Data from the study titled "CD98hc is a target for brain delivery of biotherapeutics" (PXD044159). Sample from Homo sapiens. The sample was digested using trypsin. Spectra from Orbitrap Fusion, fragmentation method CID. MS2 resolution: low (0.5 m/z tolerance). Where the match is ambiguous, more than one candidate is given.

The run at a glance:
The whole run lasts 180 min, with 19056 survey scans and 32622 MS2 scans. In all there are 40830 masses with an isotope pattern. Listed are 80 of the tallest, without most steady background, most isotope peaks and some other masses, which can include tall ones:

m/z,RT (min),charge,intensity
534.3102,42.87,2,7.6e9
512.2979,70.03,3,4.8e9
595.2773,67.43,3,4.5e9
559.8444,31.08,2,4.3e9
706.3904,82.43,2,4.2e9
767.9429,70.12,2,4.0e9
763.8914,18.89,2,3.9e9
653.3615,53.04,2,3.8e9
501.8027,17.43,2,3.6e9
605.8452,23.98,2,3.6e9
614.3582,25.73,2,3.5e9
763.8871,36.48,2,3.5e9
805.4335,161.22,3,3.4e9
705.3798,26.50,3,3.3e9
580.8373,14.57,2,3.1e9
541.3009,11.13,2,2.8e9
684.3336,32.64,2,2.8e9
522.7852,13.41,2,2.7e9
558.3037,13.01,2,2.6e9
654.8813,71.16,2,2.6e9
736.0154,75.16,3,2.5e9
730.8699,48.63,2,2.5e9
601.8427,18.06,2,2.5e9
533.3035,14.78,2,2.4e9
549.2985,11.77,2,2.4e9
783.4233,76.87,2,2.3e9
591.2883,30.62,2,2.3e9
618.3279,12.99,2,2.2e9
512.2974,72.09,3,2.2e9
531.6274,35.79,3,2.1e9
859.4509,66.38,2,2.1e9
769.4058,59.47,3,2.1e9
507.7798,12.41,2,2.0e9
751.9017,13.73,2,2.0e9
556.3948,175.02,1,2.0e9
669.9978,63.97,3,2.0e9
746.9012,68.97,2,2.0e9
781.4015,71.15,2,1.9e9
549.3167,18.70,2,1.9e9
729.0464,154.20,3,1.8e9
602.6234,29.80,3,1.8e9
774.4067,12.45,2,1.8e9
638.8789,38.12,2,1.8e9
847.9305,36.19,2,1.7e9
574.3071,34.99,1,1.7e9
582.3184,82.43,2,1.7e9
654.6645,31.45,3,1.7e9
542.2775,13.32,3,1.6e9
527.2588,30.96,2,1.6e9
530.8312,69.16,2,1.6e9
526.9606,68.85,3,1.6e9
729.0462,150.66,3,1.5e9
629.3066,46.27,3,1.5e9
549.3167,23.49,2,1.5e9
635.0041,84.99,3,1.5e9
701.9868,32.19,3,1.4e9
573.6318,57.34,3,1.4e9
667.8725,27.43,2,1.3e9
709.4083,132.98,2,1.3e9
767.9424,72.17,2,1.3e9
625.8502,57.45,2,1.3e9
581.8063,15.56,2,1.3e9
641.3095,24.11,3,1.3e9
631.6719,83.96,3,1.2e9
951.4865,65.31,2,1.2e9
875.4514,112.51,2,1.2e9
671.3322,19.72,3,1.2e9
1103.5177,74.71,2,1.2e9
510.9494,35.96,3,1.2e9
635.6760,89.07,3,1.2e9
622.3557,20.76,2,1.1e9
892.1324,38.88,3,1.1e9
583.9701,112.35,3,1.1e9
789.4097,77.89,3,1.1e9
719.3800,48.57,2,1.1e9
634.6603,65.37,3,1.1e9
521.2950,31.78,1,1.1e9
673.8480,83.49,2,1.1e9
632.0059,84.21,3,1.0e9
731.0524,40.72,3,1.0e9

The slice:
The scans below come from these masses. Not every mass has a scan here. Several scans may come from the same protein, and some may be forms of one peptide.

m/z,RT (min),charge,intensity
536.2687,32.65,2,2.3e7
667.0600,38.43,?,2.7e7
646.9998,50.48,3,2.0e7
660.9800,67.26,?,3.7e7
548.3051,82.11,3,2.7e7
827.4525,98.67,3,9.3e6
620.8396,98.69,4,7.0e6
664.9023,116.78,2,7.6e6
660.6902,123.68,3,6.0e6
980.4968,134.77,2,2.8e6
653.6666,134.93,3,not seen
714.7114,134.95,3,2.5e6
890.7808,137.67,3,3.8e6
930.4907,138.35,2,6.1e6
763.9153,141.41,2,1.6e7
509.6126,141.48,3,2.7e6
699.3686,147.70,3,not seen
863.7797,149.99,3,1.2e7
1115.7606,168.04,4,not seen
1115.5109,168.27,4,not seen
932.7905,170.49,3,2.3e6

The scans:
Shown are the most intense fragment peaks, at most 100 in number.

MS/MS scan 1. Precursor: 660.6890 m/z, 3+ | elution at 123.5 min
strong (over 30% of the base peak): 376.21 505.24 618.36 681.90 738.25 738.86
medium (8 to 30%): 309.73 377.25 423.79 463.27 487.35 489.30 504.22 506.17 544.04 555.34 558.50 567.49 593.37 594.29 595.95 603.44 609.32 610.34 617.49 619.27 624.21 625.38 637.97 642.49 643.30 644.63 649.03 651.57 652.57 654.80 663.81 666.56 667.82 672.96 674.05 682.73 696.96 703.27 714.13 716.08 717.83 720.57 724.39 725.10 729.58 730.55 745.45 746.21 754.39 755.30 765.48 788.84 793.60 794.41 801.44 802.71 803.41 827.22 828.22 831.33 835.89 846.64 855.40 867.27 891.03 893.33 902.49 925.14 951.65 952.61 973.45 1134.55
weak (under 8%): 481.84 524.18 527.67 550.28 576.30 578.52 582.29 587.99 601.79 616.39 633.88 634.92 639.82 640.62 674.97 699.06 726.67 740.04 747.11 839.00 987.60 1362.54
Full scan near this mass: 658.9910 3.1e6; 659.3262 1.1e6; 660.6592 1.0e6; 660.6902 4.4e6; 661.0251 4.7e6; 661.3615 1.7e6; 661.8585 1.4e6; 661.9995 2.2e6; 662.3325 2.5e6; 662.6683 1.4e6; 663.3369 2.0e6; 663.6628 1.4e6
Fragment ions: 376.21 (y1); 505.24 (y2); 618.36 (y3); 846.64 (y5); 587.99 (y8^2); 644.63 (y9^2); 891.03 (y14^2); 893.33 (b9); 1134.55 (b11); 625.38 (b12^2); 1362.54 (b13); 681.90 (b13^2); 738.25 (b14^2); 616.39 (b12-H2O^2); 654.80 (precursor-H2O^3); 377.25 (y1+i); 506.17 (y2+i); 619.27 (y3+i)
Possible peptides:
1. AQDGSHPLSLQDLIEK[TMT6plex] | 99%
Source protein: Protein transport protein Sec31A (SEC31A, O94979)

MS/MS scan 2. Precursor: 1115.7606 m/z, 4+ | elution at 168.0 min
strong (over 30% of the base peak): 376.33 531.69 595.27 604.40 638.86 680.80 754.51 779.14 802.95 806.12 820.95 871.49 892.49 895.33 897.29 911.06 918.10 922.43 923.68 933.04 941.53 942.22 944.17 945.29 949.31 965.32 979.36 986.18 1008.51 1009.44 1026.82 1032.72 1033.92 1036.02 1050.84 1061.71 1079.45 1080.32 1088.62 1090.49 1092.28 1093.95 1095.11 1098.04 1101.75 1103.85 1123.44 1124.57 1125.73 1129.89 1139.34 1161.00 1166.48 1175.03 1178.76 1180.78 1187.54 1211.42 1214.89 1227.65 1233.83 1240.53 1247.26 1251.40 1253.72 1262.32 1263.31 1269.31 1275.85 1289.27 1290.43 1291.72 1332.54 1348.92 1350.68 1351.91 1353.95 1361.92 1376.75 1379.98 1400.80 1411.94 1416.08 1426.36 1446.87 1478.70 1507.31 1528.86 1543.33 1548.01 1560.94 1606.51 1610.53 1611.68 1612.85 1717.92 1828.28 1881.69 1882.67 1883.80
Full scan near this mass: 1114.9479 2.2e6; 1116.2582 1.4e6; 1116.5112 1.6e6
Fragment ions: 376.33 (y1); 1008.51 (y6); 1123.44 (y7); 871.49 (b6); 1881.69 (b14 or y15); 1009.44 (y6+i)
Possible peptides:
1. [TMT6plex]-EATPENDPNYFMNEPTFYTSDGVPFTAADPDYQEK[TMT6plex] isolated at M+1 | 35%
2. [TMT6plex]-EATPENDPNYFMN[Deamidated]EPTFYTSDGVPFTAADPDYQEK[TMT6plex] | 15%
3. [TMT6plex]-EATPENDPNYFMNEPTFYTSDGVPFTAADPDYQ[Deamidated]EK[TMT6plex] | 15%
Source protein: Polyadenylate-binding protein-interacting protein 1 (PAIP1, Q9H074), if the peptide is right

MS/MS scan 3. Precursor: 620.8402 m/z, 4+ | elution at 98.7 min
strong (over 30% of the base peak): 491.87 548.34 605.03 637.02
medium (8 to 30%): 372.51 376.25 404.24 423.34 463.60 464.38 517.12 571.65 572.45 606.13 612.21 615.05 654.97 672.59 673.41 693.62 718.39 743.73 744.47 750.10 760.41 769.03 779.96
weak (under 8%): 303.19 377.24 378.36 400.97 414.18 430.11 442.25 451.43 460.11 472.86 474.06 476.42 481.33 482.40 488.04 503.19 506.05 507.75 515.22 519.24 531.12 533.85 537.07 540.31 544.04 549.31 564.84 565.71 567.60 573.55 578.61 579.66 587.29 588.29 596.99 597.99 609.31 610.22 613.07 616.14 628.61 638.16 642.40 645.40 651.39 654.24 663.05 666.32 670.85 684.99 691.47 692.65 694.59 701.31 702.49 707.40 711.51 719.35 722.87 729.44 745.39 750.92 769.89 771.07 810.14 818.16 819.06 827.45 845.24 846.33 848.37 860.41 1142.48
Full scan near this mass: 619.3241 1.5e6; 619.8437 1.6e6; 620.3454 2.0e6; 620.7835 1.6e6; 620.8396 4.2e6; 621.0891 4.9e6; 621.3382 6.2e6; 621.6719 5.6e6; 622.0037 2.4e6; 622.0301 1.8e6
Fragment ions: 376.25 (y1); 491.87 (y6^2); 548.34 (y7^2); 605.03 (y8^2); 769.03 (y11^2); 744.47 (b5); 423.34 (b6^2); 637.02 (b10^2); 693.62 (b11^2); 750.10 (b12^2); 745.39 (b5+i)
Possible peptides:
1. [TMT6plex]-ETANVTVDNVLIPEHNEK[TMT6plex] | 99%
Source protein: Interleukin-1 receptor-associated kinase 3 (IRAK3, Q9Y616)

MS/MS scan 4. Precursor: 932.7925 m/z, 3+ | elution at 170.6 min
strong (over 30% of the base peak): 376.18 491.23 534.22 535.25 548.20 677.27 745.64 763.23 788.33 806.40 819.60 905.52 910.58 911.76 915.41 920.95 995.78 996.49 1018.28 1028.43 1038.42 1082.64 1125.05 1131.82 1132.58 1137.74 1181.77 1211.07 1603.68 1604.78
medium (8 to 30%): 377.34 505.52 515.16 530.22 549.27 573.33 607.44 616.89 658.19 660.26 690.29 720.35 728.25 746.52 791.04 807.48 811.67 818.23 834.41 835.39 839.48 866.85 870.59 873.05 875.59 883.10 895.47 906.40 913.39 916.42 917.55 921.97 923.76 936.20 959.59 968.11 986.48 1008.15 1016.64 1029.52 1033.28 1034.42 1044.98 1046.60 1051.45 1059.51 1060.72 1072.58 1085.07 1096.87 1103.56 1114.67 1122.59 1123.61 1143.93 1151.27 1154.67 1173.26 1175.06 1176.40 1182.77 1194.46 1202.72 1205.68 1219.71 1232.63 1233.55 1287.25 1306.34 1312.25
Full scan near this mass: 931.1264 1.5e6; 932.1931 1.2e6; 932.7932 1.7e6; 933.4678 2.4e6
Fragment ions: 376.18 (y1); 491.23 (y2); 548.20 (y3); 677.27 (y4); 806.40 (y5); 905.52 (y6); 1033.28 (y7); 573.33 (b3); 720.35 (b4); 834.41 (b5); 1103.56 (b8); 1232.63 (b9); 745.64 (b11^2); 1603.68 (b12); 996.49 (b15^2); 1060.72 (b16^2); 1125.05 (b17^2); 530.22 (y3-H2O); 660.26 (y4-NH3); 913.39 (b6-H2O); 1211.07 (b19^2 or y19^2); 549.27 (y3+i); 807.48 (y5+i); 906.40 (y6+i); 1034.42 (y7+i); 1233.55 (b9+i); 1604.78 (b12+i)
Possible peptides:
1. [TMT6plex]-FPVFNPATEEELC[Carbamidomethyl]QVEEGDK[TMT6plex] | 90%
Source protein: Aldehyde dehydrogenase 1A1 (ALDH1A1, P00352)

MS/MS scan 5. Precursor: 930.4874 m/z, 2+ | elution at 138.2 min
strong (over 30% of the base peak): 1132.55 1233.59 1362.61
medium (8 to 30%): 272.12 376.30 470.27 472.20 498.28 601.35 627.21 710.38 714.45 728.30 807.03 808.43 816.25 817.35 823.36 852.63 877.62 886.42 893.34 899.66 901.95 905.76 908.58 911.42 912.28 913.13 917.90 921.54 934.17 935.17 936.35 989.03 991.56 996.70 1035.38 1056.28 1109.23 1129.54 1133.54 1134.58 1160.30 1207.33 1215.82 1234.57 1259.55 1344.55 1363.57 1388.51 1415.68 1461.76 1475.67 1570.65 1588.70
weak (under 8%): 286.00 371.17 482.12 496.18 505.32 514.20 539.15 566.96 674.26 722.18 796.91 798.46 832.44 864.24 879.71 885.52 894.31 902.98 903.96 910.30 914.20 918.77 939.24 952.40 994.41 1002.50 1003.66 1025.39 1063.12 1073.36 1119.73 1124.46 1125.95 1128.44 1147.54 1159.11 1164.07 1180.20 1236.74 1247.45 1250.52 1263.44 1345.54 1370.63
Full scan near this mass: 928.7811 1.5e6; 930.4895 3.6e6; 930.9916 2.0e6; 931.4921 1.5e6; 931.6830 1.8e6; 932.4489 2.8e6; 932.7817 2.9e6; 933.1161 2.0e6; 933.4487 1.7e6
Fragment ions: none
Possible peptides: unidentified

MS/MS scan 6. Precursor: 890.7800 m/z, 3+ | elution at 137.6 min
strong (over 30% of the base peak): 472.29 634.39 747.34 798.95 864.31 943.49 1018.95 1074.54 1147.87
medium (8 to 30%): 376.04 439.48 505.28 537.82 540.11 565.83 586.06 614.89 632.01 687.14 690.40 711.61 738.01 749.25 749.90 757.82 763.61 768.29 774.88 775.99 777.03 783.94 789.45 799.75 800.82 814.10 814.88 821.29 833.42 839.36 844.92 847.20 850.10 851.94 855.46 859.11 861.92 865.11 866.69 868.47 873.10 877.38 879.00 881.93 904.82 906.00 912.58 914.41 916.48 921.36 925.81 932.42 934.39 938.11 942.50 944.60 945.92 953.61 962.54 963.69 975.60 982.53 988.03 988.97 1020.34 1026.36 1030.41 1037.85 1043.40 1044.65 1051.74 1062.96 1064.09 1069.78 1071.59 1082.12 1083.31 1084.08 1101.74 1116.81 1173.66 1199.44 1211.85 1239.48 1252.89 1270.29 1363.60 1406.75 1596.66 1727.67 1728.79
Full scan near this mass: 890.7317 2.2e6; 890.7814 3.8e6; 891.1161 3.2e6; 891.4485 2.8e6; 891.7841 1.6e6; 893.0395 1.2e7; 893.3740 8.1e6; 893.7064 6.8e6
Fragment ions: 505.28 (y2); 634.39 (y3); 747.34 (y4); 943.49 (y6); 472.29 (y6^2); 1074.54 (y7); 1173.66 (y8); 1043.40 (b8); 1239.48 (b10); 749.25 (b12^2); 1596.66 (b13); 798.95 (b13^2); 1727.67 (b14); 864.31 (b14^2); 962.54 (b16^2); 1018.95 (b17^2); 1147.87 (b19^2); 768.29 (b6-H2O); 1026.36 (b8-NH3); 855.46 (b14-H2O^2); 944.60 (y6+i); 1728.79 (b14+i)
Possible peptides:
1. VWAHYEEQPVEEVMPVLEEK[TMT6plex] | 99%
Source protein: Staphylococcal nuclease domain-containing protein 1 (SND1, Q7KZF4)

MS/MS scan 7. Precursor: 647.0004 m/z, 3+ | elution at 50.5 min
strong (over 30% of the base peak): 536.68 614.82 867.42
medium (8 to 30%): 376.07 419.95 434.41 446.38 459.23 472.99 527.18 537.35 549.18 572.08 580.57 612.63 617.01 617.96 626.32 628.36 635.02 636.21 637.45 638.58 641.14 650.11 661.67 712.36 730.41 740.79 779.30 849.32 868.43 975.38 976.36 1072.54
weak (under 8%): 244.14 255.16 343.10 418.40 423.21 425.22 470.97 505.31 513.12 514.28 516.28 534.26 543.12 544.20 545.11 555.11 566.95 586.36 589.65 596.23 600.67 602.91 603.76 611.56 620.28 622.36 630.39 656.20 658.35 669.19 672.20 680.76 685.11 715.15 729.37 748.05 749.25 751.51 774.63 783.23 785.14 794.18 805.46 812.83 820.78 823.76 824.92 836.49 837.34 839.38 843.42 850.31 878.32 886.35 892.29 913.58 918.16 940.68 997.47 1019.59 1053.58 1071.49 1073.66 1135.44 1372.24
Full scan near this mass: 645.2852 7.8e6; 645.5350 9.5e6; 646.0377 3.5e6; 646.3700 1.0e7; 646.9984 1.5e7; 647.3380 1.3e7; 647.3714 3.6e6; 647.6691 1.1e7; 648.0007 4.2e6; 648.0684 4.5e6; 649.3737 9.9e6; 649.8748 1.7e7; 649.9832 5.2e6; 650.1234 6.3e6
Fragment ions: 343.10 (y3); 779.30 (y7); 878.32 (y8); 975.38 (y9); 1072.54 (y10); 536.68 (y10^2); 740.79 (y14^2); 459.23 (b2); 730.41 (b5); 867.42 (b6); 434.41 (b6^2); 255.16 (y2-NH3); 626.32 (b4-NH3); 712.36 (b5-H2O); 641.14 (precursor-H2O^3); 868.43 (b6+i); 976.36 (y9+i); 1073.66 (y10+i)
Possible peptides:
1. [TMT6plex]-NDIASHPPVEGSYAPR | 95%
Source protein: Staphylococcal nuclease domain-containing protein 1 (SND1, Q7KZF4)

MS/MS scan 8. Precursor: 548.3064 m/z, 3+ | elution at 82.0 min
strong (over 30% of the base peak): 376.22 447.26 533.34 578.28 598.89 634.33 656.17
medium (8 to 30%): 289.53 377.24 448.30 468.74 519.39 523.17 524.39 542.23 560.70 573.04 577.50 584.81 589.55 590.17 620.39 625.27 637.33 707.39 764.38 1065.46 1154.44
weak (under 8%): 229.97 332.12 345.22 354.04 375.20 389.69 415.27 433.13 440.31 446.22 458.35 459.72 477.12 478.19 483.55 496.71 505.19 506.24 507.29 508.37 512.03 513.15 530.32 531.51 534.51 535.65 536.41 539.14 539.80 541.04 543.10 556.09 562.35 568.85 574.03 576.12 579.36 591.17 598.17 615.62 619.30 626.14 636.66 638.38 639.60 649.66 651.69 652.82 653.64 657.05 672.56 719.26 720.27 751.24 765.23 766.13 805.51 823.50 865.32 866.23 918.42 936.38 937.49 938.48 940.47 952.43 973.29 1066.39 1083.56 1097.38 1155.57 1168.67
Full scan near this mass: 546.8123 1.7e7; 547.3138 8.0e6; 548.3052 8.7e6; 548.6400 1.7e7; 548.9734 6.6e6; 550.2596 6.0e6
Fragment ions: 376.22 (y1); 447.26 (y2); 578.28 (y3); 289.53 (y3^2); 707.39 (y4); 440.31 (y6^2); 496.71 (y7^2); 764.38 (b7); 936.38 (b9); 468.74 (b9^2); 1065.46 (b10); 533.34 (b10^2); 598.89 (b11^2); 634.33 (b12^2); 625.27 (b12-H2O^2); 542.23 (precursor-H2O^3); 377.24 (y1+i); 448.30 (y2+i); 579.36 (y3+i); 765.23 (b7+i); 937.49 (b9+i); 1066.39 (b10+i)
Possible peptides:
1. VSHIDVITAEMAK[TMT6plex] | 99%
Source protein: Structural maintenance of chromosomes protein 3 (SMC3, Q9UQE7)

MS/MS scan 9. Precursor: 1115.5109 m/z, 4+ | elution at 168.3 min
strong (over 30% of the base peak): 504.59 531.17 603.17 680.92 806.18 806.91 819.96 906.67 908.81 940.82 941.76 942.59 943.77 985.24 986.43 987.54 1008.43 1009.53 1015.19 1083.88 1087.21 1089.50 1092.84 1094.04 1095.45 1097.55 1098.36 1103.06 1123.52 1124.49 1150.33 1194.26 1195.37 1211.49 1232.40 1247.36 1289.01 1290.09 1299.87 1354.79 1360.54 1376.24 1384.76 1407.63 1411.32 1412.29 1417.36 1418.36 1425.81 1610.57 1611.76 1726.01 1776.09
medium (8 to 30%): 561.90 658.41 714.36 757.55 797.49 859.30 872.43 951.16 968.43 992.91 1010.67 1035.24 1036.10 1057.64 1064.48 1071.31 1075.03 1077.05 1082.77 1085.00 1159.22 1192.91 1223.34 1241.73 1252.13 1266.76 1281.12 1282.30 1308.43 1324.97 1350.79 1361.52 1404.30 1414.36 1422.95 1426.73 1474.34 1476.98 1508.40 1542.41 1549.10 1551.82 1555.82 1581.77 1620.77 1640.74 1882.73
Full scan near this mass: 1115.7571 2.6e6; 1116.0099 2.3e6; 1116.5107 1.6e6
Fragment ions: 1008.43 (y6); 1123.52 (y7); 1610.57 (y12); 1035.24 (y17^2); 1411.32 (y23^2); 1476.98 (y24^2); 531.17 (b3); 986.43 (b7); 1360.54 (b10); 1726.01 (b29^2); 968.43 (b7-H2O); 1620.77 (b12-H2O); 757.55 (y11^2 or b5); 1361.52 (b10+i); 1611.76 (y12+i)
Possible peptides:
1. [TMT6plex]-EATPENDPNYFMNEPTFYTSDGVPFTAADPDYQEK[TMT6plex] | 90%
Source protein: Polyadenylate-binding protein-interacting protein 1 (PAIP1, Q9H074)

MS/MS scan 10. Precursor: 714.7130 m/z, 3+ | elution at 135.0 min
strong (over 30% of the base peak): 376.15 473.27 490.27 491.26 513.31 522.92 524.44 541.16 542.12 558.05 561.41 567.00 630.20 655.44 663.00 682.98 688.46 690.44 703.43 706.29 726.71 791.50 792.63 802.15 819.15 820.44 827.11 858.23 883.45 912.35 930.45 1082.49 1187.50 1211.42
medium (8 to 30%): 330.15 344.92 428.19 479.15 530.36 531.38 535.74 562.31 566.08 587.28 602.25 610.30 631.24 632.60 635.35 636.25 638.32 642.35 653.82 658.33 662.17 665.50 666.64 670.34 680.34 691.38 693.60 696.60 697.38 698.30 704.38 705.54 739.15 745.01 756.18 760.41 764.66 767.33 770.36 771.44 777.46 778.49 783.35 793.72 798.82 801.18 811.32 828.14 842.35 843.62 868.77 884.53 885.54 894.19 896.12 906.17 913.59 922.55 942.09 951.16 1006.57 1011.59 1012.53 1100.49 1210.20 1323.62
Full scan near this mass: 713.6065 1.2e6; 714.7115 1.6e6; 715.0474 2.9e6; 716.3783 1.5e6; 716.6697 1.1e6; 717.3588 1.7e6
Fragment ions: 376.15 (y1); 490.27 (y2); 561.41 (y3); 690.44 (y4); 819.15 (y5); 630.20 (y9^2); 858.23 (y13^2); 428.19 (b4); 541.16 (b5); 655.44 (b6); 770.36 (b7); 883.45 (b8); 1011.59 (b9); 1082.49 (b10); 1323.62 (b12); 726.71 (b13^2); 791.50 (b14^2); 827.11 (b15^2); 638.32 (b6-NH3); 491.26 (y2+i); 562.31 (y3+i); 691.38 (y4+i)
Possible peptides:
1. DLAQINDLQAQLEEANK[TMT6plex] | 99%
Source protein: Unconventional myosin-XVIIIa (MYO18A, Q92614)

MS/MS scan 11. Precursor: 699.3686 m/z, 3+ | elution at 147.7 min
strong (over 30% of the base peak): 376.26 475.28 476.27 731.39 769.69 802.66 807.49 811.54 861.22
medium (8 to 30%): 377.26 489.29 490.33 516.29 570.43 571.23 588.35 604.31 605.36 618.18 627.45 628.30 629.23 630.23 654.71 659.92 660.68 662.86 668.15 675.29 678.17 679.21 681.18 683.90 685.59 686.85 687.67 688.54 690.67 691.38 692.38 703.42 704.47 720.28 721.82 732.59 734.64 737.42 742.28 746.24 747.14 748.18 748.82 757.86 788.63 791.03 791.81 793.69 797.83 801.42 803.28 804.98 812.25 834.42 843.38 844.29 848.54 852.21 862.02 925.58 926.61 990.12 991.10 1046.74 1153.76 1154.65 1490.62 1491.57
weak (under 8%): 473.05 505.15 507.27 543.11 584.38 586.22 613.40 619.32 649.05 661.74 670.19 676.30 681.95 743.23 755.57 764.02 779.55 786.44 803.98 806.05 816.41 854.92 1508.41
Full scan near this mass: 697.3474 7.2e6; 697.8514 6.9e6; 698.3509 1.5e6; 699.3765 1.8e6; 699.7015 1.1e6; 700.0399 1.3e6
Fragment ions: 376.26 (y1); 475.28 (y2); 588.35 (y3); 675.29 (y4); 627.45 (y9^2); 678.17 (y10^2); 734.64 (y11^2); 791.03 (y12^2); 516.29 (b5); 742.28 (b7); 843.38 (b8); 668.15 (b12^2); 811.54 (b15^2); 861.22 (b16^2); 802.66 (b15-H2O^2); 377.26 (y1+i); 476.27 (y2+i)
Possible peptides:
1. EASDIILTDDNFSSIVK[TMT6plex] | 99%
Source protein: Plasma membrane calcium-transporting ATPase 2 (ATP2B2, Q01814)

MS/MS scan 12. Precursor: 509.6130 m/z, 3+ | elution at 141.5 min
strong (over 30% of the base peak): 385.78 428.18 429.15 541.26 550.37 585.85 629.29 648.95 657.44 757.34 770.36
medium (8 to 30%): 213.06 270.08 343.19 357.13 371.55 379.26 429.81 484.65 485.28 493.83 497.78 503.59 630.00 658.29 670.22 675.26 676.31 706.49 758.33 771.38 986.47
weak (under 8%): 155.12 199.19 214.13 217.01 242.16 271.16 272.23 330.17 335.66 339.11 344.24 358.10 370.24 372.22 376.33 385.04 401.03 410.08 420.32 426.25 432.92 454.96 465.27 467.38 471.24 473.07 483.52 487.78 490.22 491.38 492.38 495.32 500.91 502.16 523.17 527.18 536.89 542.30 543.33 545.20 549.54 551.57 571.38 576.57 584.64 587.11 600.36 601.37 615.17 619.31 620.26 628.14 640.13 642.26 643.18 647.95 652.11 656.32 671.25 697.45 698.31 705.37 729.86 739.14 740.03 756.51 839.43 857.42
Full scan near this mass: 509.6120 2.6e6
Fragment ions: 213.06 (y2); 270.08 (y3); 357.13 (y4); 428.18 (y5); 541.26 (y6); 670.22 (y7); 757.34 (y8); 600.36 (b4); 657.44 (b5); 770.36 (b6); 385.78 (b6^2); 857.42 (b7); 986.47 (b8); 493.83 (b8^2); 550.37 (b9^2); 585.85 (b10^2); 629.29 (b11^2); 706.49 (b13^2); 339.11 (y4-H2O); 484.65 (b8-H2O^2); 648.95 (b12-H2O^2); 503.59 (precursor-H2O^3); 358.10 (y4+i); 542.30 (y6+i); 658.29 (b5+i); 671.25 (y7+i); 758.33 (y8+i); 771.38 (b6+i)
Possible peptides:
1. [TMT6plex]-AELGGISELASGPP | 99%
Source protein: Isoform 5 of Solute carrier family 41 member 3 (SLC41A3, Q96GZ6-5) (or a close relative)

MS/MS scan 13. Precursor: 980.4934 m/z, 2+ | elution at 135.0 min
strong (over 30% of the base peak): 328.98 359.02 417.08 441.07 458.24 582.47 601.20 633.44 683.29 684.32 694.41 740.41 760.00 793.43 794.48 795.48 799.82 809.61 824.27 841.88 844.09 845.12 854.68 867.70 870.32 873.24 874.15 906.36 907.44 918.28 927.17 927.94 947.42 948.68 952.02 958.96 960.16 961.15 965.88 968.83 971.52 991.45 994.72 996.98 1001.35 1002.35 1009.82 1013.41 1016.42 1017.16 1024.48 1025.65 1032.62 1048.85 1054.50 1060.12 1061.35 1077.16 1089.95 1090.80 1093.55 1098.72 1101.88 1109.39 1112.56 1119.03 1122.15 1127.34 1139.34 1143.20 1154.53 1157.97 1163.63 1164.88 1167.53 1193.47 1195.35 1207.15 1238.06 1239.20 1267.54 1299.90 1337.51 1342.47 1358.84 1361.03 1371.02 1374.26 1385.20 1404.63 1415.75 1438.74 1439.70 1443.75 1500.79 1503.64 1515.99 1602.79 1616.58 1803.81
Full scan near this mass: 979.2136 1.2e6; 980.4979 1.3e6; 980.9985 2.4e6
Fragment ions: 417.08 (y3); 633.44 (y5); 1054.50 (y8); 1167.53 (y9); 1337.51 (y11); 1438.74 (y12); 359.02 (b1); 694.41 (b4); 793.43 (b5); 906.36 (b6); 971.52 (precursor-H2O^2); 907.44 (b6+i); 1439.70 (y12+i)
Possible peptides:
1. [TMT6plex]-EYTAVLQ[Deamidated]EYSELER | 60%
Source protein: Cerebellar degeneration-related protein 2-like (CDR2L, Q86X02), if the peptide is right

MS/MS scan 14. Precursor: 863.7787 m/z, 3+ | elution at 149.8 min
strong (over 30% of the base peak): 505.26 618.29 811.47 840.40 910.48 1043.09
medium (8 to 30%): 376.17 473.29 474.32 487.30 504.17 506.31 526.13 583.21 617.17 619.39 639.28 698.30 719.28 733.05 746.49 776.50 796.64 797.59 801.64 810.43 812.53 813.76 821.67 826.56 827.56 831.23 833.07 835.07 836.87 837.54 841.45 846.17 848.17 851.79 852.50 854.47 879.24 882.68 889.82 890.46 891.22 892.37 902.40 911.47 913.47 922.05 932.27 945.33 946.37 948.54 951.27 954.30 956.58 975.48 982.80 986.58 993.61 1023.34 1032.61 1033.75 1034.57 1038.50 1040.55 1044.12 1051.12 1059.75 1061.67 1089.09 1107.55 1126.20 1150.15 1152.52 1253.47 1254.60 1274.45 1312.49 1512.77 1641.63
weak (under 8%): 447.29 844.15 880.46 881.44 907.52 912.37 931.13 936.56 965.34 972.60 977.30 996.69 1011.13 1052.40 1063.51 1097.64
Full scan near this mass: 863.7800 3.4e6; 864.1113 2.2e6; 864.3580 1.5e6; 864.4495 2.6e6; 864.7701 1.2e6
Fragment ions: 376.17 (y1); 505.26 (y2); 618.29 (y3); 746.49 (y4); 948.54 (y6); 639.28 (y9^2); 719.28 (y10^2); 776.50 (y11^2); 840.40 (y12^2); 889.82 (y13^2); 946.37 (y14^2); 1032.61 (y16^2); 1089.09 (y17^2); 583.21 (b6); 698.30 (b7); 811.47 (b8); 910.48 (b9); 1038.50 (b10); 1152.52 (b11); 1312.49 (b12); 1512.77 (b14); 986.58 (b18^2); 1043.09 (b19^2); 1107.55 (b20^2); 913.47 (b17-H2O^2); 977.30 (b18-H2O^2); 506.31 (y2+i); 619.39 (y3+i); 812.53 (b8+i); 911.47 (b9+i)
Possible peptides:
1. AVELLGDIVQNC[Carbamidomethyl]SLEDSQIEK[TMT6plex] | 99%
Source protein: Cytochrome b-c1 complex subunit 1, mitochondrial (UQCRC1, P31930)

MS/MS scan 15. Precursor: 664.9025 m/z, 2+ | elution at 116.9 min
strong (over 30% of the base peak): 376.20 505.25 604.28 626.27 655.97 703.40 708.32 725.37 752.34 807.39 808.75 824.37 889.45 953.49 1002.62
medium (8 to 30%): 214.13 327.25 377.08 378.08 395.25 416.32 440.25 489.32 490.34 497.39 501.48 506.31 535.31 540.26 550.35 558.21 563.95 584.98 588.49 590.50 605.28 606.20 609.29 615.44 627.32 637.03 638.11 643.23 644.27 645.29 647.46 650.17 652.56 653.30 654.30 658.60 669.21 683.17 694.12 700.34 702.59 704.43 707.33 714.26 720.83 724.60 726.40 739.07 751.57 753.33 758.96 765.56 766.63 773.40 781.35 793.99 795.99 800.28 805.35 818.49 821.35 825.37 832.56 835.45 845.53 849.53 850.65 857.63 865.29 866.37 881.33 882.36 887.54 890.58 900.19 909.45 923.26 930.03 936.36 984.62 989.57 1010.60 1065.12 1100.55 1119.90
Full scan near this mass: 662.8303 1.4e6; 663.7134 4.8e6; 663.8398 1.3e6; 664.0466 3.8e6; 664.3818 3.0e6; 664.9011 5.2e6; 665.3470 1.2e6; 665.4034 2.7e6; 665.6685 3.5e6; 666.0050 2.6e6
Fragment ions: 376.20 (y1); 505.25 (y2); 604.28 (y3); 703.40 (y4); 832.56 (y5); 889.45 (y6); 1002.62 (y7); 615.44 (y9^2); 214.13 (b2); 327.25 (b3); 440.25 (b4); 626.27 (b6); 725.37 (b7); 824.37 (b8); 953.49 (b9); 609.29 (b6-NH3); 707.33 (b7-H2O); 708.32 (b7-NH3); 807.39 (b8-NH3); 655.97 (precursor-H2O^2); 377.08 (y1+i); 506.31 (y2+i); 605.28 (y3+i); 627.32 (b6+i); 704.43 (y4+i); 726.40 (b7+i); 825.37 (b8+i); 890.58 (y6+i)
Possible peptides:
1. VNILGEVVEK[TMT6plex] | 99%
Source protein: Beta-adducin (ADD2, P35612)

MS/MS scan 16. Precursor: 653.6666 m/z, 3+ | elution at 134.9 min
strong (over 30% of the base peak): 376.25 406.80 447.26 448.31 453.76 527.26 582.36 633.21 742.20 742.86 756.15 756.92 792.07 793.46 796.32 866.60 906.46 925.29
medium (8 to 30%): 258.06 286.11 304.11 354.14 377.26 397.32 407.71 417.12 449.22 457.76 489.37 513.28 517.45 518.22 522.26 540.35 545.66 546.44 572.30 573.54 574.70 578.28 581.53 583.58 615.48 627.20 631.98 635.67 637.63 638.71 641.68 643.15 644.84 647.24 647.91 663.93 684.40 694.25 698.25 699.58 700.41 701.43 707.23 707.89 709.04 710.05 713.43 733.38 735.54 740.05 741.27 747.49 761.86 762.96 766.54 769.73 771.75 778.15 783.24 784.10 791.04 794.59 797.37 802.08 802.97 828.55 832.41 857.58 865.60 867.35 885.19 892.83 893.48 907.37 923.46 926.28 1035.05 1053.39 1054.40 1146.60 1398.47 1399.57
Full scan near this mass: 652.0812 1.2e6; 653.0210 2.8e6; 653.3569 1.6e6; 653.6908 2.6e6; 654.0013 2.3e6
Fragment ions: 304.11 (y2); 417.12 (y3); 546.44 (y4); 633.21 (y5); 796.32 (y6); 925.29 (y7); 1053.39 (y8); 527.26 (y8^2); 522.26 (b2); 694.25 (b4); 793.46 (b5); 906.46 (b6); 582.36 (b8^2); 663.93 (b9^2); 707.23 (b10^2); 771.75 (b11^2); 828.55 (b12^2); 892.83 (b13^2); 286.11 (y2-H2O); 647.91 (precursor-H2O^3); 794.59 (b5+i); 797.37 (y6+i); 907.37 (b6+i); 926.28 (y7+i); 1054.40 (y8+i)
Possible peptides:
1. [TMT6plex]-EYTAVLQEYSELER | 99%
Source protein: Cerebellar degeneration-related protein 2-like (CDR2L, Q86X02)

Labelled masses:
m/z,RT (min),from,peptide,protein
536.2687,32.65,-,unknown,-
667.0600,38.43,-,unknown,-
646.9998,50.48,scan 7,[TMT6plex]-NDIASHPPVEGSYAPR,SND1
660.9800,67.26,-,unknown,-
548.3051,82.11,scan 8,VSHIDVITAEMAK[TMT6plex],SMC3
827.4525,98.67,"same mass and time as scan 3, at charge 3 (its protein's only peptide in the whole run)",[TMT6plex]-ETANVTVDNVLIPEHNEK[TMT6plex],IRAK3 (rests on one peptide)
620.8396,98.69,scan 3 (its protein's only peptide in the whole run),[TMT6plex]-ETANVTVDNVLIPEHNEK[TMT6plex],IRAK3 (rests on one peptide)
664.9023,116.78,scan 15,VNILGEVVEK[TMT6plex],ADD2
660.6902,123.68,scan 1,AQDGSHPLSLQDLIEK[TMT6plex],SEC31A
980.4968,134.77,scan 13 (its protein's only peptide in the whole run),[TMT6plex]-EYTAVLQ[Deamidated]EYSELER (uncertain),"CDR2L, if the peptide is right (rests on one peptide)"
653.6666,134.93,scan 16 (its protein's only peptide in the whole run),[TMT6plex]-EYTAVLQEYSELER,CDR2L (rests on one peptide)
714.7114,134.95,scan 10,DLAQINDLQAQLEEANK[TMT6plex],MYO18A
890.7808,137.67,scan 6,VWAHYEEQPVEEVMPVLEEK[TMT6plex],SND1
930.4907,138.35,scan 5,unknown,-
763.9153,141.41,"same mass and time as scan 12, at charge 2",[TMT6plex]-AELGGISELASGPP,SLC41A3 (or a close relative)
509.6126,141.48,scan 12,[TMT6plex]-AELGGISELASGPP,SLC41A3 (or a close relative)
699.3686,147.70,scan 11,EASDIILTDDNFSSIVK[TMT6plex],ATP2B2
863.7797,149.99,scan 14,AVELLGDIVQNC[Carbamidomethyl]SLEDSQIEK[TMT6plex],UQCRC1
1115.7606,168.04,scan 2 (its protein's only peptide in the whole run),[TMT6plex]-EATPENDPNYFMNEPTFYTSDGVPFTAADPDYQEK[TMT6plex] isolated at M+1 (only a guess),"PAIP1, if the peptide is right (rests on one peptide)"
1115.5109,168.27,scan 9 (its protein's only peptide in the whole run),[TMT6plex]-EATPENDPNYFMNEPTFYTSDGVPFTAADPDYQEK[TMT6plex],PAIP1 (rests on one peptide)
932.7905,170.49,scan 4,[TMT6plex]-FPVFNPATEEELC[Carbamidomethyl]QVEEGDK[TMT6plex],ALDH1A1

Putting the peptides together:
- Scans 6 and 7: 2 peptides of Staphylococcal nuclease domain-containing protein 1 (SND1, Q7KZF4). These scans cover residues 657-676 and 716-731 of its 910 residues.